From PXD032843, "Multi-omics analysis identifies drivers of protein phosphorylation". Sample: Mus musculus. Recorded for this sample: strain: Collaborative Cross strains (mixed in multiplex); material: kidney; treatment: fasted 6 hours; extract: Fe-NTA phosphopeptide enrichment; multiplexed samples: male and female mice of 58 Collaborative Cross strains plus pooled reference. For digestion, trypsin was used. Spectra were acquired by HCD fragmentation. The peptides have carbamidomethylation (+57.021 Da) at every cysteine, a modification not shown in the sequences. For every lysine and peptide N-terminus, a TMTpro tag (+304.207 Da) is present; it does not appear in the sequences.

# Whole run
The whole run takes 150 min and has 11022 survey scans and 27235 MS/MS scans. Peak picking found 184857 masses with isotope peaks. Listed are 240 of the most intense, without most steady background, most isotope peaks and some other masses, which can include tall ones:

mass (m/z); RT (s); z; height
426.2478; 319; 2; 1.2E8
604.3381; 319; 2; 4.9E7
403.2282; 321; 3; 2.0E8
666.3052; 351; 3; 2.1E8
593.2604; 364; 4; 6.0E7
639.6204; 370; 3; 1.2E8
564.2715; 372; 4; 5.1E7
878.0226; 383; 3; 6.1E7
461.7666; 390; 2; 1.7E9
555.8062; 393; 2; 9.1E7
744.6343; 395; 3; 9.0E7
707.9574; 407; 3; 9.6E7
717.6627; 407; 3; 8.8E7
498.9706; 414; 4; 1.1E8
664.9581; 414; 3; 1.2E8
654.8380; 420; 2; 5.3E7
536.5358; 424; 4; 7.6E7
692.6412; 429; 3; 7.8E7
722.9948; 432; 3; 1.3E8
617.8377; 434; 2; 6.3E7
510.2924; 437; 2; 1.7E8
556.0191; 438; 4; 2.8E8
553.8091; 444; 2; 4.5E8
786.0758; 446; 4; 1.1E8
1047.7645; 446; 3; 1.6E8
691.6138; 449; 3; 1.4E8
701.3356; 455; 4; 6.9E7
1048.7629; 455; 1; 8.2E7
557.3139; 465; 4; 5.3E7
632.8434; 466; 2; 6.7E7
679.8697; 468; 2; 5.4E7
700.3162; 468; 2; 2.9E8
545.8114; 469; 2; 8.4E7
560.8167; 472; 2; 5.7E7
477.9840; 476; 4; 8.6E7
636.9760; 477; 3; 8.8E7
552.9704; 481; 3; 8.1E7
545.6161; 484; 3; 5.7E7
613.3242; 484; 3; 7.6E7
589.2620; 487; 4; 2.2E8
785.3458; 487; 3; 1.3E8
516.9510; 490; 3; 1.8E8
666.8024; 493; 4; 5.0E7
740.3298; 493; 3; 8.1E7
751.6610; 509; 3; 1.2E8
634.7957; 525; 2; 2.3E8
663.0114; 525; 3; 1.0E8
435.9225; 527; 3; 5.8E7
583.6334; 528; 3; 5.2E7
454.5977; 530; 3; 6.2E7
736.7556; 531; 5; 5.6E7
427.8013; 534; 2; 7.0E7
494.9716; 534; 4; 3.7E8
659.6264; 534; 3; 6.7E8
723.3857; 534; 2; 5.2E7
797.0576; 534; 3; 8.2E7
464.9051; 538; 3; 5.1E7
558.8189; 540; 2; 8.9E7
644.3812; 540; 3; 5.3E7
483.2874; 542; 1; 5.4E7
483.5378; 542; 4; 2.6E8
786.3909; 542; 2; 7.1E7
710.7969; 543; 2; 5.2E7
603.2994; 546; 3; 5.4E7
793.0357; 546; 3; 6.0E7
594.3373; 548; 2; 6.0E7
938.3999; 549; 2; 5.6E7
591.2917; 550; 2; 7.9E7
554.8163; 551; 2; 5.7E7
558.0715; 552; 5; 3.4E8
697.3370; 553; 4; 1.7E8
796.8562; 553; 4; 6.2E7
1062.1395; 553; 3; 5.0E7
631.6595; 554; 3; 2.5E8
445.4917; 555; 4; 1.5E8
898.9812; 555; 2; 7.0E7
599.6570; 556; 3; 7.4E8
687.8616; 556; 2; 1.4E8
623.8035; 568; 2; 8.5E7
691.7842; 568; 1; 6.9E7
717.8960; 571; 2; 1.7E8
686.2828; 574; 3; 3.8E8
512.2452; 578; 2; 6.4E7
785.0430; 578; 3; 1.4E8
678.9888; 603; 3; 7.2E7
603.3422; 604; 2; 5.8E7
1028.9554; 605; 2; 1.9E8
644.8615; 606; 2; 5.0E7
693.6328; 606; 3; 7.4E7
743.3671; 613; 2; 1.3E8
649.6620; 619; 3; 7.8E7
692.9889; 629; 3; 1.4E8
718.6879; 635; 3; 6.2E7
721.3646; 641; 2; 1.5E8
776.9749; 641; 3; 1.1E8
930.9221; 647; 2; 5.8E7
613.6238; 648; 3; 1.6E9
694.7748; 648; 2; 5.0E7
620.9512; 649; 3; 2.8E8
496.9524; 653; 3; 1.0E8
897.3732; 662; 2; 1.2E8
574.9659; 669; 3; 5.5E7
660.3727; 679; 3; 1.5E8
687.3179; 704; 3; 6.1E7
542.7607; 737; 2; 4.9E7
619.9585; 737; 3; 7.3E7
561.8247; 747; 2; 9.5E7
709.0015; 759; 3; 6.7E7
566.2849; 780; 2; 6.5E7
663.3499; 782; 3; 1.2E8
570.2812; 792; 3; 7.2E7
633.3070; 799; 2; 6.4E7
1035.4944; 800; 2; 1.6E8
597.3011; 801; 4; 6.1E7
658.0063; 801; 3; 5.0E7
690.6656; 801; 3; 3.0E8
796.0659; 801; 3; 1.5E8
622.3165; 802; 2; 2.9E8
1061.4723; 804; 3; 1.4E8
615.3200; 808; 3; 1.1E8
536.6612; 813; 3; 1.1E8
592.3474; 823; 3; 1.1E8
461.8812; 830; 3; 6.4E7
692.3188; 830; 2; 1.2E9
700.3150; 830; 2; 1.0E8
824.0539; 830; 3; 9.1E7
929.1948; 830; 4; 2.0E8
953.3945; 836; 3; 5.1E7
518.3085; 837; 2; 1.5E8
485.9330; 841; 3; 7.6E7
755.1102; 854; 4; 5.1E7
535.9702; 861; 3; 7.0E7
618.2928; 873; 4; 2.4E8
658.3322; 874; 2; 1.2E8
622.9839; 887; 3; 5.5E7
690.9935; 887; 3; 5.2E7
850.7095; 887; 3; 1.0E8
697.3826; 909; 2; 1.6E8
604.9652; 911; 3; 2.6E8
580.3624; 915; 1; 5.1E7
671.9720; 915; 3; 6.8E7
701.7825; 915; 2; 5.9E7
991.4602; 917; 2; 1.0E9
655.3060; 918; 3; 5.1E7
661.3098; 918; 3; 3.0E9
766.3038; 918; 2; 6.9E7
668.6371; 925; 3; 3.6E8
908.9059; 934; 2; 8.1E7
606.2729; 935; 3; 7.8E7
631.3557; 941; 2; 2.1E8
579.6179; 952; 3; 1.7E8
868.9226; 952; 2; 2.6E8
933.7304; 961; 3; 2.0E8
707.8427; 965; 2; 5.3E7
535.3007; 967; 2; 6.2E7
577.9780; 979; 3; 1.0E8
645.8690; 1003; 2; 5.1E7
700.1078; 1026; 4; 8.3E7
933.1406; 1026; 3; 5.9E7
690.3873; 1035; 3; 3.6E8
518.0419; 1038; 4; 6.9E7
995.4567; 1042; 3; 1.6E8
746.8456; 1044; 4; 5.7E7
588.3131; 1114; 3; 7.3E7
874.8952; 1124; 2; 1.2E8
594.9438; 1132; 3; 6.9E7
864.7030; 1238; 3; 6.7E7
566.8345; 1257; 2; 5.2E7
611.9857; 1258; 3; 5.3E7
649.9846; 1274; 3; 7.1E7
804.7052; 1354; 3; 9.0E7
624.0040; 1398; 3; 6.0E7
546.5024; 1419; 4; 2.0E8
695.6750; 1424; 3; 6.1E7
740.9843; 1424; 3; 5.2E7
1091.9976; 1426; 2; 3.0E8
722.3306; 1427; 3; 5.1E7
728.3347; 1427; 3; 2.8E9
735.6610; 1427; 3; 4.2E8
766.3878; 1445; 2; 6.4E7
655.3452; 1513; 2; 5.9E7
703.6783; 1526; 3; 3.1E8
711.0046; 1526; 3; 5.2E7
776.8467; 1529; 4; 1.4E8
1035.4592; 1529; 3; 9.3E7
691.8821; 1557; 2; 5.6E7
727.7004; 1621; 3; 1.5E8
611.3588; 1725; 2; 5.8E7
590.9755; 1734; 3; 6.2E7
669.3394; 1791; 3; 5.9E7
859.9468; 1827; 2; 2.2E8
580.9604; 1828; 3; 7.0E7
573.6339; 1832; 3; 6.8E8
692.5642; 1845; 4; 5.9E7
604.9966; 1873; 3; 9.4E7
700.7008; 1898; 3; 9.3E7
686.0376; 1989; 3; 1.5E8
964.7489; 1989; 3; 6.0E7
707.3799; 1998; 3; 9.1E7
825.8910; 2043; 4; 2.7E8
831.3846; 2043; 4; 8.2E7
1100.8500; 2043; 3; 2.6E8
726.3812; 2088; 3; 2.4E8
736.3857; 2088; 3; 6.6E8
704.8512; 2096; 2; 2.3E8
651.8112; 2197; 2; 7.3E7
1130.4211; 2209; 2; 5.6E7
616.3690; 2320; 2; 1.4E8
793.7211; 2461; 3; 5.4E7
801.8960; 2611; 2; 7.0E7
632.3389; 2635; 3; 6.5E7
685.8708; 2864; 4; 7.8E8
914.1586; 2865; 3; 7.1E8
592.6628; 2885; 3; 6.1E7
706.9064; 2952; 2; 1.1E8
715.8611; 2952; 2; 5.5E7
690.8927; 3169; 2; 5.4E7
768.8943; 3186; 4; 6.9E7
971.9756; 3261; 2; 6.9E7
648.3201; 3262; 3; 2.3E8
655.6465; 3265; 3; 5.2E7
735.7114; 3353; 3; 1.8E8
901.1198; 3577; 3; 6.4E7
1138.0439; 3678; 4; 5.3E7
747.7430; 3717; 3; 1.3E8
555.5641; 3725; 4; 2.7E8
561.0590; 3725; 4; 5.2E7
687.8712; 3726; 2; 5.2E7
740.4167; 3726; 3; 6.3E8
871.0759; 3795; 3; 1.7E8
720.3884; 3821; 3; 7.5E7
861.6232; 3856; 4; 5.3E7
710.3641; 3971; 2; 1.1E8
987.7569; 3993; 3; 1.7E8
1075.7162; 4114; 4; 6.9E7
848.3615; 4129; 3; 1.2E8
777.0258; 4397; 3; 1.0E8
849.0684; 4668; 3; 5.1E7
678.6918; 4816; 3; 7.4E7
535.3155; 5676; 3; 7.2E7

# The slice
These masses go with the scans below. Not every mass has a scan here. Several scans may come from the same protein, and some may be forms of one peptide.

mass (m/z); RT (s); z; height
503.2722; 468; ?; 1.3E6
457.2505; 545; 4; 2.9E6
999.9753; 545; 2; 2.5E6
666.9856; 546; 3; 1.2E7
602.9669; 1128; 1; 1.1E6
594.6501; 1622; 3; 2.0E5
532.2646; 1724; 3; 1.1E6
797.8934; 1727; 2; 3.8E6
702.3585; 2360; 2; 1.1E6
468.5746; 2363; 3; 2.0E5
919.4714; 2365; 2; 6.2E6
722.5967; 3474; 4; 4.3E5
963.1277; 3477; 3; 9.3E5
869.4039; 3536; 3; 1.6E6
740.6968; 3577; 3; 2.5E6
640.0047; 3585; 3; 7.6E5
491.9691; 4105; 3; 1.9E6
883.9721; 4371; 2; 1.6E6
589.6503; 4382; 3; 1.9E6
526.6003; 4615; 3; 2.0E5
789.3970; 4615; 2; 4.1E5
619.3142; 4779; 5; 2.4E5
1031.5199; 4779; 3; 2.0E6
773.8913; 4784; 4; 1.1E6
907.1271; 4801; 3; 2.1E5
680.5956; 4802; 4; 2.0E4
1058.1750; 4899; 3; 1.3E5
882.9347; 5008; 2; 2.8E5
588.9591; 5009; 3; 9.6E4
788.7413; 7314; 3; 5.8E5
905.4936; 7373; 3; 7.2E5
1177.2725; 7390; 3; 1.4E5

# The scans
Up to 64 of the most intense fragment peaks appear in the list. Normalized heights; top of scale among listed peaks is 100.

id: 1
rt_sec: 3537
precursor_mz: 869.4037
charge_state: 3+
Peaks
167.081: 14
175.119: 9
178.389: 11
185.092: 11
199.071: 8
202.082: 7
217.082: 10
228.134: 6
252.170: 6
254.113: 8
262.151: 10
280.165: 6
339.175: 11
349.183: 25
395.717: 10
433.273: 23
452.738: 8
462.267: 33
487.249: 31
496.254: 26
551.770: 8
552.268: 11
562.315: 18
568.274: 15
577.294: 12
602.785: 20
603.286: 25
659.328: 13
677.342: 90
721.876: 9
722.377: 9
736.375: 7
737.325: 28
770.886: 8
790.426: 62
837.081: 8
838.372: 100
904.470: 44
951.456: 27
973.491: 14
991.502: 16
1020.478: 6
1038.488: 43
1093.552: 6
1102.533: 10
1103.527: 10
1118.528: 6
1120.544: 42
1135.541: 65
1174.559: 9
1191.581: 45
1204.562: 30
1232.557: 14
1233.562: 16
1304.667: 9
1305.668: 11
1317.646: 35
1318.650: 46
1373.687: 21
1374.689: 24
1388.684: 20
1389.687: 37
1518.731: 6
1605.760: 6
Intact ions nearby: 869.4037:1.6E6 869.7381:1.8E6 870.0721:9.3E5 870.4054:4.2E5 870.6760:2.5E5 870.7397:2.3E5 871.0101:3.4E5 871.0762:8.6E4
Matches: {"QEDLNSEALS[+79.9663]PSITCDLSSR": "secure"}
From: Activating transcription factor 7-interacting protein 1 (Atf7ip, Q7TT18)
Peak identities:
167.081,PS-H2O internal
175.119,y(1)
185.092,PS internal
199.071,SE-H2O internal
202.082,NS internal
217.082,SE internal
228.134,LN internal
262.151,y(2)
349.183,y(3)
433.273,b(1)
462.267,y(4)
562.315,b(2)
568.274,y(10)++
577.294,y(5)
602.785,y(11)-H3PO4++
603.286,y(11)-H3PO4++ M+1
659.328,b(3)-H2O
677.342,b(3)
737.325,y(6)
790.426,b(4)
838.372,y(7)
904.470,b(5)
951.456,y(8)
973.491,b(6)-H2O
991.502,b(6)
1020.478,y(9)-H2O
1038.488,y(9)
1102.533,b(7)-H2O
1103.527,b(7)-NH3
1120.544,b(7)
1135.541,y(10)
1174.559,b(8)-NH3
1191.581,b(8)
1204.562,y(11)-H3PO4
1304.667,b(9)
1305.668,b(9) M+1
1317.646,y(12)-H3PO4
1318.650,y(12)-H3PO4 M+1
1373.687,b(10)-H3PO4
1374.689,b(10)-H3PO4 M+1
1388.684,y(13)-H3PO4

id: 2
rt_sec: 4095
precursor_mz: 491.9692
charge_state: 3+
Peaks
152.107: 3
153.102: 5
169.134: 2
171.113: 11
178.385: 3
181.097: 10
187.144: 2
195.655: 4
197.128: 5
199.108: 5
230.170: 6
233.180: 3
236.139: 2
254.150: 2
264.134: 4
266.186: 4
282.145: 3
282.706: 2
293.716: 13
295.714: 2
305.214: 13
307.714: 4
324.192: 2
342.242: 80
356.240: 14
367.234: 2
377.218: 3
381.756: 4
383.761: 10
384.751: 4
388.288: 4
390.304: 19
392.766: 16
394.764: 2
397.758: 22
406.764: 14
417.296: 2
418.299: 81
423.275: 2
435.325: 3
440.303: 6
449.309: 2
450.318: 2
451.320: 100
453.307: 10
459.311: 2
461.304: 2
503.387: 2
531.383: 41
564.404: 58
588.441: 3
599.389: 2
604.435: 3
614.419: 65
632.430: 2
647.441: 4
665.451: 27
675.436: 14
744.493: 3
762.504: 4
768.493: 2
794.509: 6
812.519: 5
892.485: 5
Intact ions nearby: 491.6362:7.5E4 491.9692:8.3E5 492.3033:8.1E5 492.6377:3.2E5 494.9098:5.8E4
Matches: {"LLT[+79.9663]PTLK": "favoured", "ILT[+79.9663]PTLK": "outside chance"}
From: Long-chain-fatty-acid--CoA ligase 1 (Acsl1, P41216) (or a close relative)
Peak identities under the best match:
171.113,PT-CO internal
181.097,PT-H2O internal
199.108,PT internal
282.706,y(2)++
305.214,whole tag
381.756,y(4)++
390.304,a(1)
418.299,b(1)
423.275,y(5)-H3PO4++
451.320,y(1)
459.311,p-H3PO4+++
503.387,a(2)
531.383,b(2)
564.404,y(2)
614.419,b(3)-H3PO4
647.441,y(3)-H2O
665.451,y(3)
744.493,y(4)-H2O
762.504,y(4)
812.519,b(5)-H3PO4
892.485,b(5)-H2O

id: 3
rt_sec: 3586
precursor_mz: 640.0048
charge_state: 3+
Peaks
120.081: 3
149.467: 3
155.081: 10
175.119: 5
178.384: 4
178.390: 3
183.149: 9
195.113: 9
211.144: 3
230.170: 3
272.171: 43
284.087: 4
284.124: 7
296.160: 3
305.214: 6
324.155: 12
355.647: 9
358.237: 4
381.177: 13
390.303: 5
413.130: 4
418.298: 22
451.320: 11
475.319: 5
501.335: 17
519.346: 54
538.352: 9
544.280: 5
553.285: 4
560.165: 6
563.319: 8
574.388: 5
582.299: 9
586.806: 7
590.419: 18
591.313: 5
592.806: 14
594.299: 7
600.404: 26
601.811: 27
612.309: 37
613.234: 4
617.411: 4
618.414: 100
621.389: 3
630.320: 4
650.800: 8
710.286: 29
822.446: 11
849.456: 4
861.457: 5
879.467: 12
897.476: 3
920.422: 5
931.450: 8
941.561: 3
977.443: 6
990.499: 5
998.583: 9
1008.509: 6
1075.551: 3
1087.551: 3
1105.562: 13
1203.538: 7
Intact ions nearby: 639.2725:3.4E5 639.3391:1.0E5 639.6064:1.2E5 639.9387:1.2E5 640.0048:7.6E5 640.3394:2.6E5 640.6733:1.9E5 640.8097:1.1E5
Matches: {"ITVPPEGPLPSSS[+79.9663]PR": "probable", "ITVPPEGPLPSS[+79.9663]SPR": "outside chance", "ITVPPEGPLPS[+79.9663]SSPR": "outside chance"}
From: Tuberin (Tsc2, Q61037)
Peak identities under the best match:
155.081,GP internal
175.119,y(1)
183.149,PL-CO internal
195.113,PP internal
211.144,PL internal
272.171,y(2)
284.124,PEG internal
305.214,whole tag
324.155,PPE internal
355.647,y(6)++
381.177,PPEG internal
390.303,a(1)
418.298,b(1)
501.335,b(2)-H2O
519.346,b(2)
553.285,y(11)-H3PO4++
590.419,a(3)
591.313,PPEGPL internal
600.404,b(3)-H2O
601.811,y(12)-H3PO4++
612.309,y(6)-H3PO4
613.234,y(5)
618.414,b(3)
650.800,y(12)++
710.286,y(6)
822.446,y(8)-H3PO4
879.467,y(9)-H3PO4
920.422,y(8)
941.561,b(6)
977.443,y(9)
998.583,b(7)
1008.509,y(10)-H3PO4
1105.562,y(11)-H3PO4
1203.538,y(11)

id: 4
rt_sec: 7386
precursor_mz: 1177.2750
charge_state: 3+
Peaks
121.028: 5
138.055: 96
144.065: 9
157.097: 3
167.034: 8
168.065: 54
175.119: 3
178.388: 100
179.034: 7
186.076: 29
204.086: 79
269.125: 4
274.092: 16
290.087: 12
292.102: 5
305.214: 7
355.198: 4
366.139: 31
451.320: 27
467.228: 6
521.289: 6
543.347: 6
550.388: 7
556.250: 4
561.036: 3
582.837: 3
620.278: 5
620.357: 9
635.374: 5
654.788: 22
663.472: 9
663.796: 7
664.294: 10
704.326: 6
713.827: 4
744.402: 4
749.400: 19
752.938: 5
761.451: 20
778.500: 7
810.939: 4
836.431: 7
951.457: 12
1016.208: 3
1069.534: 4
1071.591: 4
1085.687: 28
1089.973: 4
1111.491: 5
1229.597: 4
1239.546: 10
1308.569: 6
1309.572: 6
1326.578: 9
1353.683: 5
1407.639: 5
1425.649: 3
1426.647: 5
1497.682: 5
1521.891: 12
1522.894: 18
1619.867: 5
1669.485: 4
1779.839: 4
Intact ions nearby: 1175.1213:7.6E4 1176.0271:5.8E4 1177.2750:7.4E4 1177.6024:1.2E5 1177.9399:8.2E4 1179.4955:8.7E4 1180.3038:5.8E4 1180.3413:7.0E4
Matches: {"TDVESDCQSVASITIPGNVS[+79.9663]PPIDLVK": "secure"}
From: Rho GTPase-activating protein 42 (Arhgap42, B2RQE8)
Peak identities:
269.125,PGN internal
305.214,whole tag
451.320,y(1)
521.289,b(2)
543.347,y(7)++
550.388,y(2)
620.357,b(3)
635.374,PPIDLV internal
663.472,y(3)
749.400,b(4)
778.500,y(4)
836.431,b(5)
951.457,b(6)
1085.687,y(7)
1111.491,b(7)
1239.546,b(8)
1308.569,b(9)-H2O
1309.572,b(9)-H2O M+1
1326.578,b(9)
1407.639,b(10)-H2O
1425.649,b(10)
1426.647,b(10) M+1
1521.891,y(12)-H3PO4
1522.894,y(12)-H3PO4 M+1
1619.867,y(12)
1779.839,b(14)-H2O

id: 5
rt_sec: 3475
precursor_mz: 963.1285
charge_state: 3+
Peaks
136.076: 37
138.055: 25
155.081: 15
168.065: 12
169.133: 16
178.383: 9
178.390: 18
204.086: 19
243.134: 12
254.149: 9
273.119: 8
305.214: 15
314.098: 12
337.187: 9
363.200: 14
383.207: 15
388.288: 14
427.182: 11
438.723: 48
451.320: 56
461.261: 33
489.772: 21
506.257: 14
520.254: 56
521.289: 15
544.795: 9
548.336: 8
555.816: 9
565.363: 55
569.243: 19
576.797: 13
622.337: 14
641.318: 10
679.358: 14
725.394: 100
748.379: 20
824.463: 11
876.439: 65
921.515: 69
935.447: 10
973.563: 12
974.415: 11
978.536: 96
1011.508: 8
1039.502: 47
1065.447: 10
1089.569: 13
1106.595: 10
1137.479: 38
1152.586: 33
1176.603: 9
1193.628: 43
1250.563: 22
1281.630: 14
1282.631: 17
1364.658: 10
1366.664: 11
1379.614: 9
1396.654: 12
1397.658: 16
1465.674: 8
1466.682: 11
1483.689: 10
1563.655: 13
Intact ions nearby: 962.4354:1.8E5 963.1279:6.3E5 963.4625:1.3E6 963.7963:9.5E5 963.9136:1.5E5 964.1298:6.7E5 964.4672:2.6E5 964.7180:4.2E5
Matches: {"SETGS[+79.9663]QYLEDSISQGPVCNK": "secure"}
From: Lysophosphatidic acid receptor 3 (Lpar3, Q9EQ31)
Peak identities:
136.076,imm Y
155.081,GP internal
243.134,LE internal
254.149,GPV internal
273.119,SQG internal
305.214,whole tag
363.200,y(3)++
451.320,y(1)
461.261,y(5)++
489.772,y(6)++
521.289,b(2)
548.336,y(2)-NH3
565.363,y(2)
622.337,b(3)
679.358,b(4)
725.394,y(3)
748.379,b(5)-H3PO4
824.463,y(4)
876.439,b(6)-H3PO4
921.515,y(5)
974.415,b(6)
978.536,y(6)
1039.502,b(7)-H3PO4
1089.569,y(7)-NH3
1106.595,y(7)
1137.479,b(7)
1152.586,b(8)-H3PO4
1176.603,y(8)-NH3
1193.628,y(8)
1250.563,b(8)
1281.630,b(9)-H3PO4
1282.631,b(9)-H3PO4 M+1
1379.614,b(9)
1396.654,b(10)-H3PO4
1397.658,b(10)-H3PO4 M+1
1483.689,b(11)-H3PO4
1563.655,b(11)-H2O

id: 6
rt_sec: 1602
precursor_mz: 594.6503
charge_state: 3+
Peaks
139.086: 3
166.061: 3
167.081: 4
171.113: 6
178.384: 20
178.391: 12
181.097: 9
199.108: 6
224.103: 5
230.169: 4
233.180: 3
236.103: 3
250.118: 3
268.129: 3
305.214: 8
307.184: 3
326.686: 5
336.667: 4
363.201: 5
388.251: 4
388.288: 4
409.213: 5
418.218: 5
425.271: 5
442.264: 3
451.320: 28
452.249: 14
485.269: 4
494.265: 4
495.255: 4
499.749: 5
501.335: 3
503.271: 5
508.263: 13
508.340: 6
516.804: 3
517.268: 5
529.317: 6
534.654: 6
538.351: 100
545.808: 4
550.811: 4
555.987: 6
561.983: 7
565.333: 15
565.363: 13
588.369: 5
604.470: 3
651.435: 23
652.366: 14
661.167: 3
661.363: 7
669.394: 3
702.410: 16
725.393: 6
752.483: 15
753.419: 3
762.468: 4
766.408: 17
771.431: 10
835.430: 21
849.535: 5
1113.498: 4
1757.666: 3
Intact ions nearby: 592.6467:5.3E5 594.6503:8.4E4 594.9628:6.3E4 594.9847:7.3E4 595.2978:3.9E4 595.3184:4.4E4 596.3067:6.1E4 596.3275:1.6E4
Matches: {"M[+15.9949]LSNS[+79.9663]PTISK": "secure"}
From: IQ domain-containing protein E (Iqce, Q6PCQ0)
Peak identities:
171.113,PT-CO internal
181.097,PT-H2O internal
199.108,PT internal
305.214,whole tag
425.271,y(5)++
451.320,y(1)
452.249,b(1)
501.335,b(2)-CH4SO
516.804,y(7)-H3PO4++
538.351,y(2)
565.333,b(2)
588.369,b(3)-CH4SO
651.435,y(3)
652.366,b(3)
702.410,b(4)-CH4SO
752.483,y(4)
766.408,b(4)
835.430,b(5)-H3PO4
849.535,y(5)
1113.498,b(7)-H2O

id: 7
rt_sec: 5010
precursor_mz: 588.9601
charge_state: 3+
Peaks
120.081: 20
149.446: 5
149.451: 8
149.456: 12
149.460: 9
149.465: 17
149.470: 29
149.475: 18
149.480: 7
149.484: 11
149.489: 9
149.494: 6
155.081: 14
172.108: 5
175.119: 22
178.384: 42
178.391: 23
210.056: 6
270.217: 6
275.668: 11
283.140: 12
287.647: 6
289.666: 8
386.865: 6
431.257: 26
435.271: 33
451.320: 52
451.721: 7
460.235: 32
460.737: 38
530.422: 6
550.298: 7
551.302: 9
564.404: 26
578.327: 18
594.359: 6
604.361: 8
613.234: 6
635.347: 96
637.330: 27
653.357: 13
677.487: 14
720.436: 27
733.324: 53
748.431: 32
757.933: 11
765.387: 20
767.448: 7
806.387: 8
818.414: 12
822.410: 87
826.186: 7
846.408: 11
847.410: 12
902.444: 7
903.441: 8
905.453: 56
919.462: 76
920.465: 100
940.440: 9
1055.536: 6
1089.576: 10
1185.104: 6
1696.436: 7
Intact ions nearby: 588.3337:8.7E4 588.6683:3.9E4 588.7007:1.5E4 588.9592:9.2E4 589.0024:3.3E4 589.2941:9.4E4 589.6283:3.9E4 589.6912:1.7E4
Matches: {"GS[+79.9663]FGLPGQSDFLR": "secure"}
From: Membrane-associated phosphatidylinositol transfer protein 2 (Pitpnm2, Q6ZPQ6)
Peak identities:
120.081,imm F
155.081,PG internal
175.119,y(1)
283.140,PGQ internal
431.257,b(2)-H3PO4
435.271,y(3)
451.721,y(8)-NH3++
460.235,y(8)++
550.298,y(4)
578.327,b(3)-H3PO4
635.347,b(4)-H3PO4
637.330,y(5)
733.324,b(4)
748.431,b(5)-H3PO4
765.387,y(6)
818.414,a(5)
822.410,y(7)
846.408,b(5)
902.444,y(8)-NH3
903.441,y(8)-NH3 M+1
919.462,y(8)
1089.576,y(10)

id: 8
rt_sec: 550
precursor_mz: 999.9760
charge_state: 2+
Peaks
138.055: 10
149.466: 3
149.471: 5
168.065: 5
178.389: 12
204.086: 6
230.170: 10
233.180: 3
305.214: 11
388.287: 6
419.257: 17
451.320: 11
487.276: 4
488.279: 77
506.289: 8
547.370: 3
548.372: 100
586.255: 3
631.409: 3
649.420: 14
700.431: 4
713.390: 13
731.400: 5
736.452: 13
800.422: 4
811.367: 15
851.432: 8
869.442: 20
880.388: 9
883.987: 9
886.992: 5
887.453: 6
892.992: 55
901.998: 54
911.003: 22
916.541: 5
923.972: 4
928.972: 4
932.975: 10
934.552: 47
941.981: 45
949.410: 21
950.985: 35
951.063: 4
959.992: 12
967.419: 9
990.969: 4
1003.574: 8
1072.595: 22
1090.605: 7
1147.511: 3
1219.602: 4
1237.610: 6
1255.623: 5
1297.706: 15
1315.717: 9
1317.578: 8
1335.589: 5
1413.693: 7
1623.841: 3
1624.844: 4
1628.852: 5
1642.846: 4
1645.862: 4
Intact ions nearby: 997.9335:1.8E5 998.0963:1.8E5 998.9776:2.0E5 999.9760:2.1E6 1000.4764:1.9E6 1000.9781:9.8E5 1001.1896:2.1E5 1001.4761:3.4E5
Matches: {"NS[+79.9663]PQSS[+79.9663]PTSTPK": "secure"}
From: Influenza virus NS1A-binding protein homolog (Ivns1abp, Q920Q8)
Peak identities:
305.214,whole tag
419.257,b(1)
451.320,y(1)
488.279,b(2)-H3PO4
548.372,y(2)
586.255,b(2)
631.409,y(3)-H2O
649.420,y(3)
713.390,b(4)-H3PO4
736.452,y(4)
800.422,b(5)-H3PO4
811.367,b(4)
880.388,b(5)-H2O
916.541,y(6)-H2O
934.552,y(6)
950.985,p-H3PO4++
967.419,b(6)-H3PO4
990.969,p-H2O++
1003.574,y(7)-H3PO4
1090.605,y(8)-H3PO4
1315.717,y(10)-H3PO4
1413.693,y(10)

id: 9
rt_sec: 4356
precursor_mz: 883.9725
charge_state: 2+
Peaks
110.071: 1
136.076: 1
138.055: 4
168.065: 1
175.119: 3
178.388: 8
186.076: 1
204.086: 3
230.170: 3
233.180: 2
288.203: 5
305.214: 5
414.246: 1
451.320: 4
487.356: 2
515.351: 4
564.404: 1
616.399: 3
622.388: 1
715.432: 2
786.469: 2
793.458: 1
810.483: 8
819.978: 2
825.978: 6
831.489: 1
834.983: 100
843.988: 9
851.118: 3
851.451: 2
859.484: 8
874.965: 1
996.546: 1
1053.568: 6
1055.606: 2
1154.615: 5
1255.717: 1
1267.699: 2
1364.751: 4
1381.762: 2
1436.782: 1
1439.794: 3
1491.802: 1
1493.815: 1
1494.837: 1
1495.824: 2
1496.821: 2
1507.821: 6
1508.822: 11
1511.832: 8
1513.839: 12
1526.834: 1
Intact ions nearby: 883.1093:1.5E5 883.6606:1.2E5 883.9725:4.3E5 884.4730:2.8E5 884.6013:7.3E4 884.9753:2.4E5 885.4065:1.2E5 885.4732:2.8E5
Matches: {"PLTGGEPVSLGS[+79.9663]LR": "probable"}
From: Glutathione peroxidase 1 (Gpx1, P11352)
Peak identities:
175.119,y(1)
288.203,y(2)
305.214,whole tag
414.246,y(4)-H3PO4
487.356,a(2)
515.351,b(2)
616.399,b(3)
810.483,y(8)-H3PO4
831.489,a(6)
834.983,p-H3PO4++
859.484,b(6)
874.965,p-H2O++
996.546,y(10)-H3PO4
1053.568,y(11)-H3PO4
1055.606,b(8)
1154.615,y(12)-H3PO4
1255.717,b(10)
1267.699,y(13)-H3PO4
1381.762,b(12)-H3PO4
1494.837,b(13)-H3PO4
1495.824,b(13)-H3PO4 M+1
1496.821,b(13)-H3PO4 M+2

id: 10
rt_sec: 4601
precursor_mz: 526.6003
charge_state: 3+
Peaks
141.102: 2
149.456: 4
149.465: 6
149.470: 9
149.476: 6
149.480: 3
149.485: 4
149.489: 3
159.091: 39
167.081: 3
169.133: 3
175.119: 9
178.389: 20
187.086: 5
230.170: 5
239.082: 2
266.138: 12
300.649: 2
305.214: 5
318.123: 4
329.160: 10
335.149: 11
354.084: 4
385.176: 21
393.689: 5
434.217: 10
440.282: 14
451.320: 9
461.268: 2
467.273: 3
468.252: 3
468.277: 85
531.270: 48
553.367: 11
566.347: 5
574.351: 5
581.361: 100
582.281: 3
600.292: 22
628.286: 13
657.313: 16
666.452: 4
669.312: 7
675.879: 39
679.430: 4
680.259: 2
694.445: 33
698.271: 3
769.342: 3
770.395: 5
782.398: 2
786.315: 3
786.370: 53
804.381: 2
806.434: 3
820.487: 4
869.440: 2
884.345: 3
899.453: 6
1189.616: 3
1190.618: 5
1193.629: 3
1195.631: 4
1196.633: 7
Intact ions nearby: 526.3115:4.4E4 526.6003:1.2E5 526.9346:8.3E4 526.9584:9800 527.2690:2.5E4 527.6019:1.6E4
Matches: {"YIIWS[+79.9663]PVCR": "secure"}
From: Glutathione peroxidase 1 (Gpx1, P11352)
Peak identities:
159.091,imm W
175.119,y(1)
266.138,y(4)++
300.649,y(5)-H3PO4++
305.214,whole tag
318.123,y(2)-NH3
335.149,y(2)
354.084,WS[+79.9663] internal
393.689,y(6)-H3PO4++
434.217,y(3)
440.282,a(1)
468.277,b(1)
531.270,y(4)
553.367,a(2)
581.361,b(2)
600.292,y(5)-H3PO4
666.452,a(3)
680.259,y(5)-H2O
694.445,b(3)
698.271,y(5)
786.370,y(6)-H3PO4
884.345,y(6)
899.453,y(7)-H3PO4

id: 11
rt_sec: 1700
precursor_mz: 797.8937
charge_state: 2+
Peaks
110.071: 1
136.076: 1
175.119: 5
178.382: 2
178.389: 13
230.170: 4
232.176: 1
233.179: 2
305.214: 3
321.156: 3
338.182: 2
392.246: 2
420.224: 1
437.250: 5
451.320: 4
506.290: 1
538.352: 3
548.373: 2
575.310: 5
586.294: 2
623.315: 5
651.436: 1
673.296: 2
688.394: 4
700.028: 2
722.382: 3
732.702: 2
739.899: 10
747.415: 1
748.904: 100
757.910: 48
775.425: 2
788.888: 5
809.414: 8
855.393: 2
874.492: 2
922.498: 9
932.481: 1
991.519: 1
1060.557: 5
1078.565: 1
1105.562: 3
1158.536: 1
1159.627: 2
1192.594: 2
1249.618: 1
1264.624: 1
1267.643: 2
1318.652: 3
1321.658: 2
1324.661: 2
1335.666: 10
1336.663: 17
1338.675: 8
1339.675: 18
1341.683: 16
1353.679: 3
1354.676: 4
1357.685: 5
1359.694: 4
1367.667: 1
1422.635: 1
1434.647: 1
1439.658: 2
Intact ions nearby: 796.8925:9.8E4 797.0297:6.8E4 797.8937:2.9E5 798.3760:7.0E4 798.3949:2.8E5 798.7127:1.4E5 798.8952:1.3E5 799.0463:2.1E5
Matches: {"SNS[+79.9663]ISVGEVYR": "secure"}
From: Leucine-rich repeat serine/threonine-protein kinase 2 (Lrrk2, Q5S006)
Peak identities:
136.076,imm Y
175.119,y(1)
305.214,whole tag
321.156,y(2)-NH3
338.182,y(2)
392.246,b(1)
420.224,y(3)-NH3
437.250,y(3)
506.290,b(2)
575.310,b(3)-H3PO4
623.315,y(5)
688.394,b(4)-H3PO4
722.382,y(6)
748.904,p-H3PO4++
775.425,b(5)-H3PO4
788.888,p-H2O++
809.414,y(7)
855.393,b(5)-H2O
874.492,b(6)-H3PO4
922.498,y(8)
991.519,y(9)-H3PO4
1060.557,b(8)-H3PO4
1105.562,y(10)-H3PO4
1158.536,b(8)
1159.627,b(9)-H3PO4

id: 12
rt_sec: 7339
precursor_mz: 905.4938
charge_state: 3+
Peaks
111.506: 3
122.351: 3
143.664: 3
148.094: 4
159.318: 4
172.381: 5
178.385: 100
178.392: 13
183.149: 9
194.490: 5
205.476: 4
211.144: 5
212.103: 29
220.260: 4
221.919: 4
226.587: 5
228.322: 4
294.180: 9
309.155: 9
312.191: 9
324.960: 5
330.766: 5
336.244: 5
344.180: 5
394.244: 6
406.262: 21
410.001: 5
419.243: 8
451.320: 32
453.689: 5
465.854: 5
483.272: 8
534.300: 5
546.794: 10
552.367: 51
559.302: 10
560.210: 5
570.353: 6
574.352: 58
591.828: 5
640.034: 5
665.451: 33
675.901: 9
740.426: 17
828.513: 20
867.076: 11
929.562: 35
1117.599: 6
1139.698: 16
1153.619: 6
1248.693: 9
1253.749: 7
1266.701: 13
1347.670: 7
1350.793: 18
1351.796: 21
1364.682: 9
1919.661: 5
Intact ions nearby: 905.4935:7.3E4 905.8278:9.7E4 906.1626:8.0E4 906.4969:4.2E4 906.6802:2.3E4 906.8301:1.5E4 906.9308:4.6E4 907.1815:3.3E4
Matches: {"TPAPS[+79.9663]PQTSLPNPITYLTK": "secure"}
From: NADH dehydrogenase [ubiquinone] 1 beta subcomplex subunit 10 (Ndufb10, Q9DCS9)
Peak identities:
183.149,LP-CO internal
211.144,LP internal
212.103,PN internal
294.180,PIT-H2O internal
309.155,PNP internal
312.191,PIT internal
406.262,b(1)
451.320,y(1)
552.367,y(2)
570.353,y(7)++
574.352,b(3)
665.451,y(3)
675.901,y(9)++
740.426,b(5)-H3PO4
828.513,y(4)
929.562,y(5)
1139.698,y(7)
1153.619,b(9)-H3PO4
1253.749,y(8)
1266.701,b(10)-H3PO4
1350.793,y(9)
1351.796,y(9) M+1
1364.682,b(10)

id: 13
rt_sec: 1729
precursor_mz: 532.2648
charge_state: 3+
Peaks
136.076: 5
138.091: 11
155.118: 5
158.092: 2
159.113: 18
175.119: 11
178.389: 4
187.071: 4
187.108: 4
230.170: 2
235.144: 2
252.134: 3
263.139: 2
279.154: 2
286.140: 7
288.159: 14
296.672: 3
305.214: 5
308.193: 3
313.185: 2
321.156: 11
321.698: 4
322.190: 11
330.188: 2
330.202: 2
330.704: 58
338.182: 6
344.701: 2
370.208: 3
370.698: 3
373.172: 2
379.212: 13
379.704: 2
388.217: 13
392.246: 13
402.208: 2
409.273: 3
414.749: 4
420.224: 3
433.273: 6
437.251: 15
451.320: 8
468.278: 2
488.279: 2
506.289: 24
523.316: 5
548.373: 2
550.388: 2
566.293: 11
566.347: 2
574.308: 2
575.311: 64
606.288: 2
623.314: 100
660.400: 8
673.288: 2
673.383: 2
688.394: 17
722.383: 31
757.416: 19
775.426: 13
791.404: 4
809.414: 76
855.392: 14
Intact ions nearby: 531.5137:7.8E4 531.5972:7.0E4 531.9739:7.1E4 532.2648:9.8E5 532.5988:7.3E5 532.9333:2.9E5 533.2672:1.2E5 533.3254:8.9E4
Same neutral mass as scan 11, in a different charge state and at about the same time. Shared peaks include scan 11's b(1), b(2), y(1), y(2), y(3), y(5), y(6) and y(7).
Matches: {"SNS[+79.9663]ISVGEVYR": "secure"}
From: Leucine-rich repeat serine/threonine-protein kinase 2 (Lrrk2, Q5S006)
Peak identities:
136.076,imm Y
158.092,y(1)-NH3
159.113,SV-CO internal
175.119,y(1)
187.071,GE internal
187.108,SV internal
235.144,VY-CO internal
263.139,VY internal
286.140,VGE internal
305.214,whole tag
321.156,y(2)-NH3
338.182,y(2)
373.172,SVGE internal
392.246,b(1)
420.224,y(3)-NH3
437.251,y(3)
488.279,b(2)-H2O
506.289,b(2)
566.293,y(4)
575.311,b(3)-H3PO4
606.288,y(5)-NH3
623.314,y(5)
673.288,b(3)
688.394,b(4)-H3PO4
722.383,y(6)
775.426,b(5)-H3PO4
791.404,y(7)-H2O
809.414,y(7)
855.392,b(5)-H2O

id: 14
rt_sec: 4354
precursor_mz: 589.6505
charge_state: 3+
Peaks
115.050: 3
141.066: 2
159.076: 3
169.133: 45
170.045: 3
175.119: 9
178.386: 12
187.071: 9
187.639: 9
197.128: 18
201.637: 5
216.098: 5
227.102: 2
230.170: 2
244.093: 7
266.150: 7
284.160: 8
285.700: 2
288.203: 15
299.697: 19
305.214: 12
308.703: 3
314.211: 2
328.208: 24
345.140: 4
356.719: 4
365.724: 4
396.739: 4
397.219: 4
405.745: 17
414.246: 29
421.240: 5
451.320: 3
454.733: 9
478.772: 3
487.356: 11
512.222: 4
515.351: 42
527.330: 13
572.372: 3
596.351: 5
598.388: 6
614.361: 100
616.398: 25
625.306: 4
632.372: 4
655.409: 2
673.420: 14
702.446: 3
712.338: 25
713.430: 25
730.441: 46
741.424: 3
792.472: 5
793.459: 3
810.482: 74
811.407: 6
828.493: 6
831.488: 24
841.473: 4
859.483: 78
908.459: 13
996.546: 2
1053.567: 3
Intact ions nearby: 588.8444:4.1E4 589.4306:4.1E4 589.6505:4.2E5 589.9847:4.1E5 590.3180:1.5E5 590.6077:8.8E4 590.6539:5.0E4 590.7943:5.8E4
The same neutral mass as scan 9, in a different charge state and at about the same time. Recurring here: that scan's b(2), b(3), b(6), y(1) and y(2).
Matches: {"PLTGGEPVSLGS[+79.9663]LR": "secure"}
From: Glutathione peroxidase 1 (Gpx1, P11352)
Peak identities:
115.050,GG internal
141.066,TG-H2O internal
159.076,TG internal
169.133,PV-CO internal
175.119,y(1)
187.071,GE internal
197.128,PV internal
216.098,TGG internal
227.102,EP internal
244.093,GGE internal
266.150,PVS-H2O internal
284.160,PVS internal
288.203,y(2)
305.214,whole tag
345.140,TGGE internal
405.745,y(8)-H3PO4++
414.246,y(4)-H3PO4
454.733,y(8)++
487.356,a(2)
512.222,y(4)
515.351,b(2)
527.330,y(5)-H3PO4
598.388,b(3)-H2O
614.361,y(6)-H3PO4
616.398,b(3)
625.306,y(5)
655.409,b(4)-H2O
673.420,b(4)
702.446,a(5)
712.338,y(6)
713.430,y(7)-H3PO4
730.441,b(5)
810.482,y(8)-H3PO4
811.407,y(7)
831.488,a(6)
841.473,b(6)-H2O
859.483,b(6)
908.459,y(8)
996.546,y(10)-H3PO4
1053.567,y(11)-H3PO4

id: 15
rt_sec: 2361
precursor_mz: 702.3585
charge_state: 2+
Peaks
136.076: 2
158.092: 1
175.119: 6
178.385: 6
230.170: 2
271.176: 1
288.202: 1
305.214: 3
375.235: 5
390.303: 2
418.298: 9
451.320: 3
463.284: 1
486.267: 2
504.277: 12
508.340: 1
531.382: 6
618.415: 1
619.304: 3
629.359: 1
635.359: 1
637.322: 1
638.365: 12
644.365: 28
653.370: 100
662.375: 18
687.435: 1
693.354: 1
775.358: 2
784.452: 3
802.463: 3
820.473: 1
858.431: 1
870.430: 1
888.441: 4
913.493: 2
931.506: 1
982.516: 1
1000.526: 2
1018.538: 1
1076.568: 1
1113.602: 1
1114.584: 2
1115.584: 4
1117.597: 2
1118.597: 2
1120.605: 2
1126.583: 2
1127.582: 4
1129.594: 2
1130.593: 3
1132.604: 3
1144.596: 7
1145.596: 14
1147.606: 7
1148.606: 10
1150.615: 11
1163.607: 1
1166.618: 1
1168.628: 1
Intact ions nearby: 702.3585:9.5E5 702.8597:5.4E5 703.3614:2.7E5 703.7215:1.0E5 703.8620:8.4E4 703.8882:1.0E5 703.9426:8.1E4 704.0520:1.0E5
Matches: {"ILSS[+79.9663]DESLR": "probable", "ILS[+79.9663]SDESLR": "outside chance"}
From: Leucine-rich repeat serine/threonine-protein kinase 2 (Lrrk2, Q5S006)
Peak identities under the best match:
158.092,y(1)-NH3
175.119,y(1)
271.176,y(2)-NH3
288.202,y(2)
305.214,whole tag
375.235,y(3)
390.303,a(1)
418.298,b(1)
486.267,y(4)-H2O
504.277,y(4)
531.382,b(2)
618.415,b(3)
619.304,y(5)
653.370,p-H3PO4++
687.435,b(4)-H3PO4
693.354,p-H2O++
775.358,y(7)-H3PO4
802.463,b(5)-H3PO4
888.441,y(8)-H3PO4
931.506,b(6)-H3PO4
1018.538,b(7)-H3PO4

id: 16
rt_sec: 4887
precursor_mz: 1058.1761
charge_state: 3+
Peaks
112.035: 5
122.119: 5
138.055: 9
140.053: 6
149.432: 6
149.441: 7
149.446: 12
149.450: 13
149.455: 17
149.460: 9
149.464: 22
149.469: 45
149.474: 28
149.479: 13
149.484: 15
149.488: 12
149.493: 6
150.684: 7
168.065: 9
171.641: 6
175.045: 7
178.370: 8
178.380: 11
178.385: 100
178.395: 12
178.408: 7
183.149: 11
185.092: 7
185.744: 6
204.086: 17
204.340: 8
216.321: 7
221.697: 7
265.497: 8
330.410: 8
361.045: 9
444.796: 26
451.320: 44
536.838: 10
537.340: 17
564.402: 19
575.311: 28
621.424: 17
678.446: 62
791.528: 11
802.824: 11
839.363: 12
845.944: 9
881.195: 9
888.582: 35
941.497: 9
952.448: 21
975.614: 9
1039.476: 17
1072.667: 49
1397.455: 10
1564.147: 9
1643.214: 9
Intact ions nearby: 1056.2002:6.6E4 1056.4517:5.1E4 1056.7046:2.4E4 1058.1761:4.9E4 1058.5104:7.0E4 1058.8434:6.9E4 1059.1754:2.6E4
Matches: {"NSS[+79.9663]PS[+79.9663]ISPNTSFASDGSPSPLGGIK": "outside chance", "NSS[+79.9663]PSIS[+79.9663]PNTSFASDGSPSPLGGIK": "outside chance", "NS[+79.9663]SPS[+79.9663]ISPNTSFASDGSPSPLGGIK": "outside chance", "NS[+79.9663]SPSIS[+79.9663]PNTSFASDGSPSPLGGIK": "outside chance"}
From: 5'-3' exoribonuclease 2 (Xrn2, Q9DBR1)
Peak identities under the best match:
444.796,y(6)++
451.320,y(1)
536.838,y(8)++
564.402,y(2)
575.311,b(3)-H3PO4
621.424,y(3)
678.446,y(4)
791.528,y(5)
839.363,b(5)-H3PO4
888.582,y(6)
952.448,b(6)-H3PO4
975.614,y(7)
1039.476,b(7)-H3PO4
1072.667,y(8)

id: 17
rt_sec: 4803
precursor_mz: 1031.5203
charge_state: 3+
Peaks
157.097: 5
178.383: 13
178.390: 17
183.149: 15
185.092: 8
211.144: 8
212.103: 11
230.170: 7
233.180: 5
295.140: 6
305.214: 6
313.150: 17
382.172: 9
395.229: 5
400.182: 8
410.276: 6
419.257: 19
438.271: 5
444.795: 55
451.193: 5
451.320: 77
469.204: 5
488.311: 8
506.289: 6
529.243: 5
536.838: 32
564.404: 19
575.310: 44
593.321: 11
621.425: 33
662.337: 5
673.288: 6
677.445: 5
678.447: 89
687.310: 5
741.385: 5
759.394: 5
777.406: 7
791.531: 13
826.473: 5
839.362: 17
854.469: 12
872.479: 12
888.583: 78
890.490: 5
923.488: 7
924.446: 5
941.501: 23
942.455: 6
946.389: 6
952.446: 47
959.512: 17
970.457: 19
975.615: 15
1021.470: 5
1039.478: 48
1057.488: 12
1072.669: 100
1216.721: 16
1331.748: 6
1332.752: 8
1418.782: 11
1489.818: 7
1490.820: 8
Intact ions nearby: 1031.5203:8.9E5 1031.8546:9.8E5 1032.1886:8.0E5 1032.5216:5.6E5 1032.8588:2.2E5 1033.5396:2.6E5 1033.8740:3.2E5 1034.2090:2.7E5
Matches: {"NSS[+79.9663]PSISPNTSFASDGSPSPLGGIK": "probable"}
From: 5'-3' exoribonuclease 2 (Xrn2, Q9DBR1)
Peak identities:
157.097,PS-CO internal
183.149,PL-CO internal
185.092,PS internal
211.144,PL internal
212.103,PN internal
295.140,PNT-H2O internal
305.214,whole tag
313.150,PNT internal
395.229,PSPL internal
400.182,SPNT internal
419.257,b(1)
438.271,PLGGI internal
444.795,y(6)++
451.320,y(1)
488.311,y(7)++
506.289,b(2)
536.838,y(8)++
564.404,y(2)
575.310,b(3)-H3PO4
621.425,y(3)
673.288,b(3)
678.447,y(4)
759.394,b(5)-H3PO4
791.531,y(5)
839.362,b(5)-H2O
872.479,b(6)-H3PO4
888.583,y(6)
942.455,a(6)
952.446,b(6)-H2O
959.512,b(7)-H3PO4
970.457,b(6)
975.615,y(7)
1039.478,b(7)-H2O
1057.488,b(7)
1072.669,y(8)
1216.721,y(10)
1331.748,y(11)
1332.752,y(11) M+1
1418.782,y(12)
1489.818,y(13)
1490.820,y(13) M+1

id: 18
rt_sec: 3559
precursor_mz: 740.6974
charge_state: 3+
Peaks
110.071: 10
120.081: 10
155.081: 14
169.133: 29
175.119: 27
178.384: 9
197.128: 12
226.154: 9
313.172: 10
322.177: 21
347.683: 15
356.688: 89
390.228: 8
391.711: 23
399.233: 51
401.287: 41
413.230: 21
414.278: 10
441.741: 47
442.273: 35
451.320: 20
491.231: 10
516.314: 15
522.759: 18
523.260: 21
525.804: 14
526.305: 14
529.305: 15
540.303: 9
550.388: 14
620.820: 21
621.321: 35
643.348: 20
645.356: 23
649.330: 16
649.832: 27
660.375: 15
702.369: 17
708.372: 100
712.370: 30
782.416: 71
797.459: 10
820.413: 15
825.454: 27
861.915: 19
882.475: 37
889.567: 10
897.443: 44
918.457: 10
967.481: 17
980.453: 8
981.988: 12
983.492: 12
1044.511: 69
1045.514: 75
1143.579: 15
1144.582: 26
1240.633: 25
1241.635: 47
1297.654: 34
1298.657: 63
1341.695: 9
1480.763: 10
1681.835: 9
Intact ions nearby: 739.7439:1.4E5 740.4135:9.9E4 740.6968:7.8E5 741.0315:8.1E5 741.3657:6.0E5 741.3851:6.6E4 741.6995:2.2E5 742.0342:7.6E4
Matches: {"HSNS[+79.9663]LGPVFDHEDLLR": "secure"}
From: Leucine-rich repeat serine/threonine-protein kinase 2 (Lrrk2, Q5S006)
Peak identities:
110.071,imm H
120.081,imm F
155.081,GP internal
169.133,PV-CO internal
175.119,y(1)
197.128,PV internal
313.172,b(3)-H2O++
322.177,b(3)++
356.688,b(4)-H3PO4++
391.711,y(6)++
401.287,y(3)
413.230,b(5)-H3PO4++
414.278,a(1)
441.741,b(6)-H3PO4++
442.273,b(1)
516.314,y(4)
522.759,y(8)++
523.260,y(8)++ M+1
529.305,b(2)
620.820,y(10)++
643.348,b(3)
645.356,y(5)
649.330,y(11)++
712.370,b(4)-H3PO4
782.416,y(6)
825.454,b(5)-H3PO4
882.475,b(6)-H3PO4
897.443,y(7)
980.453,b(6)
1044.511,y(8)
1045.514,y(8) M+1
1143.579,y(9)
1240.633,y(10)
1297.654,y(11)

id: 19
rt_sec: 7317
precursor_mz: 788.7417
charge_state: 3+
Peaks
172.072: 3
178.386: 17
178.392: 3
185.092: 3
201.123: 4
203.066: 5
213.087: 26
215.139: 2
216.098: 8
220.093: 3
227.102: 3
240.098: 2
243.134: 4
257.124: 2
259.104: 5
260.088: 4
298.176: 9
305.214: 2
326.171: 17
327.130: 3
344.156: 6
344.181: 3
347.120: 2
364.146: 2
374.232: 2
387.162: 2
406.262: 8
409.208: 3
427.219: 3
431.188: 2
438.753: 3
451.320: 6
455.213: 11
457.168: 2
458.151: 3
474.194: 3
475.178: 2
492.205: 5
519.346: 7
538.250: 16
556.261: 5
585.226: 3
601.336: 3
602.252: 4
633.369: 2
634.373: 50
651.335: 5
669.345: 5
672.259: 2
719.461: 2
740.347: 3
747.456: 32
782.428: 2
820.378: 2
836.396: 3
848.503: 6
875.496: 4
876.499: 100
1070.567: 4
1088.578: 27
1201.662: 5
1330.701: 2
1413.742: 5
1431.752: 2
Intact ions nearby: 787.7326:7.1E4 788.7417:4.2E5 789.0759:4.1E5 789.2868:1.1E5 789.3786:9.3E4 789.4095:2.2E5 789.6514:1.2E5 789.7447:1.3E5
Matches: {"TIDIEPDIETLLSQQSGNS": "secure"}
From: Glutathione peroxidase 1 (Gpx1, P11352)
Peak identities:
172.072,GN internal
185.092,PD-CO internal
201.123,LS internal
203.066,y(2)-NH3
213.087,PD internal
215.139,TL internal
216.098,SQ internal
220.093,y(2)
227.102,EP internal
243.134,IE internal
257.124,QQ internal
259.104,y(3)-H2O
260.088,y(3)-NH3
305.214,whole tag
326.171,PDI internal
344.156,SQQ internal
344.181,IET internal
347.120,y(4)-NH3
364.146,y(4)
387.162,QSGN internal
406.262,b(1)
431.188,SQQS internal
455.213,DIEP internal
474.194,y(5)-H2O
475.178,y(5)-NH3
492.205,y(5)
519.346,b(2)
556.261,PDIET internal
602.252,y(6)-H2O
634.373,b(3)
669.345,PDIETL internal
719.461,a(4)
747.456,b(4)
820.378,y(8)
848.503,a(5)
876.499,b(5)
1070.567,b(7)-H2O
1088.578,b(7)
1201.662,b(8)
1330.701,b(9)
1413.742,b(10)-H2O
1431.752,b(10)

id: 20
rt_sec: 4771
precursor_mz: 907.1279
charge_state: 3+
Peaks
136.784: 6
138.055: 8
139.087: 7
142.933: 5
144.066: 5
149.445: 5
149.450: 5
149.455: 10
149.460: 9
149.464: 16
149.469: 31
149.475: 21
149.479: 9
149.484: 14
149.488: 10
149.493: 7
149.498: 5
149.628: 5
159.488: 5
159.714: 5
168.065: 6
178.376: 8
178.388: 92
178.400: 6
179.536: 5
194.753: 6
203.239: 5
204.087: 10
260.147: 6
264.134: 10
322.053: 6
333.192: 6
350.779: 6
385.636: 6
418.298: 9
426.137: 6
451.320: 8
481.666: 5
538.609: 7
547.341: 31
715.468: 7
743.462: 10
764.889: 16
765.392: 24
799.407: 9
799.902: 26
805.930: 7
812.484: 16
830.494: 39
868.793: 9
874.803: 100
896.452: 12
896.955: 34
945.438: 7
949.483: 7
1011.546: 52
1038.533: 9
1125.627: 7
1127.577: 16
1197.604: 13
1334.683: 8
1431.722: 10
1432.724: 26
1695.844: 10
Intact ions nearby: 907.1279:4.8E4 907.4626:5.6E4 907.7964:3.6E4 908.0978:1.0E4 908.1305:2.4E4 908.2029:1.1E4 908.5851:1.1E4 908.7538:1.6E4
Matches: {"LEPVSPPS[+79.9663]PPHADPELELAPSR": "secure"}
From: Nuclear receptor corepressor 2 (Ncor2, Q9WU42)
Peak identities:
418.298,b(1)
547.341,b(2)
715.468,a(4)
743.462,b(4)
764.889,y(14)++
765.392,y(14)++ M+1
799.407,y(15)-H3PO4++
805.930,b(13)-H3PO4++
812.484,b(5)-H2O
830.494,b(5)
945.438,y(17)++
1011.546,y(9)
1197.604,y(11)
1431.722,y(13)

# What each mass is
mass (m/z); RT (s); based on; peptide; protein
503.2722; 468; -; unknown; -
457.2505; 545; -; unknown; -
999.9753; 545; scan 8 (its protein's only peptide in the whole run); NS[+79.9663]PQSS[+79.9663]PTSTPK; Ivns1abp (rests on one peptide)
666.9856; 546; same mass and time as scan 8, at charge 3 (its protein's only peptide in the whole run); NS[+79.9663]PQSS[+79.9663]PTSTPK; Ivns1abp (rests on one peptide)
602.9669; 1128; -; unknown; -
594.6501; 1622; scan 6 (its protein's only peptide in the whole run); M[+15.9949]LSNS[+79.9663]PTISK; Iqce (rests on one peptide)
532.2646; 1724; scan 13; SNS[+79.9663]ISVGEVYR; Lrrk2
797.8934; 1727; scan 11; SNS[+79.9663]ISVGEVYR; Lrrk2
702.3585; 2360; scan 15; ILSS[+79.9663]DESLR (site uncertain); Lrrk2
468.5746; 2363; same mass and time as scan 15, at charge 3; ILSS[+79.9663]DESLR (site uncertain); Lrrk2
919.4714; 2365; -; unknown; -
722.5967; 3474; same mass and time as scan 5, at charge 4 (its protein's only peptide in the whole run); SETGS[+79.9663]QYLEDSISQGPVCNK; Lpar3 (rests on one peptide)
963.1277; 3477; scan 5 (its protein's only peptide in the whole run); SETGS[+79.9663]QYLEDSISQGPVCNK; Lpar3 (rests on one peptide)
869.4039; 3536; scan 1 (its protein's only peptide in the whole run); QEDLNSEALS[+79.9663]PSITCDLSSR; Atf7ip (rests on one peptide)
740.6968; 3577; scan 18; HSNS[+79.9663]LGPVFDHEDLLR; Lrrk2
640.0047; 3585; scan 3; ITVPPEGPLPSSS[+79.9663]PR (site uncertain); Tsc2
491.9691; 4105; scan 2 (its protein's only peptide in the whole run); LLT[+79.9663]PTLK (I or L uncertain); Acsl1 (or a close relative) (rests on one peptide)
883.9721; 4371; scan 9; PLTGGEPVSLGS[+79.9663]LR; Gpx1
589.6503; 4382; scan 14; PLTGGEPVSLGS[+79.9663]LR; Gpx1
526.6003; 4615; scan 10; YIIWS[+79.9663]PVCR; Gpx1
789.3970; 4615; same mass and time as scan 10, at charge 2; YIIWS[+79.9663]PVCR; Gpx1
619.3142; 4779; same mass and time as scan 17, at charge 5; NSS[+79.9663]PSISPNTSFASDGSPSPLGGIK; Xrn2
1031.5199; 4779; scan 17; NSS[+79.9663]PSISPNTSFASDGSPSPLGGIK; Xrn2
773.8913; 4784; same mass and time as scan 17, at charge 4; NSS[+79.9663]PSISPNTSFASDGSPSPLGGIK; Xrn2
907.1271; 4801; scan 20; LEPVSPPS[+79.9663]PPHADPELELAPSR; Ncor2
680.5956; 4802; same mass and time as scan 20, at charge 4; LEPVSPPS[+79.9663]PPHADPELELAPSR; Ncor2
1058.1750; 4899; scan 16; NSS[+79.9663]PS[+79.9663]ISPNTSFASDGSPSPLGGIK (site uncertain); Xrn2
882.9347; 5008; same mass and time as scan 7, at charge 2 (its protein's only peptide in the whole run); GS[+79.9663]FGLPGQSDFLR; Pitpnm2 (rests on one peptide)
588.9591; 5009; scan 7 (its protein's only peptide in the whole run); GS[+79.9663]FGLPGQSDFLR; Pitpnm2 (rests on one peptide)
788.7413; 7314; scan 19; TIDIEPDIETLLSQQSGNS; Gpx1
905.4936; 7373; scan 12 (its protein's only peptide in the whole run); TPAPS[+79.9663]PQTSLPNPITYLTK; Ndufb10 (rests on one peptide)
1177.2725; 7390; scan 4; TDVESDCQSVASITIPGNVS[+79.9663]PPIDLVK; Arhgap42

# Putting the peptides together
- Scans 9, 10, 14 and 19: 3 peptides of Glutathione peroxidase 1 (Gpx1, P11352). These scans cover residues 21-34, 147-155 and 183-201 of its 201 residues.
- Scans 11, 13, 15 and 18: 3 peptides of Leucine-rich repeat serine/threonine-protein kinase 2 (Lrrk2, Q5S006). These scans cover residues 908-918, 932-947 and 952-960 of its 2527 residues.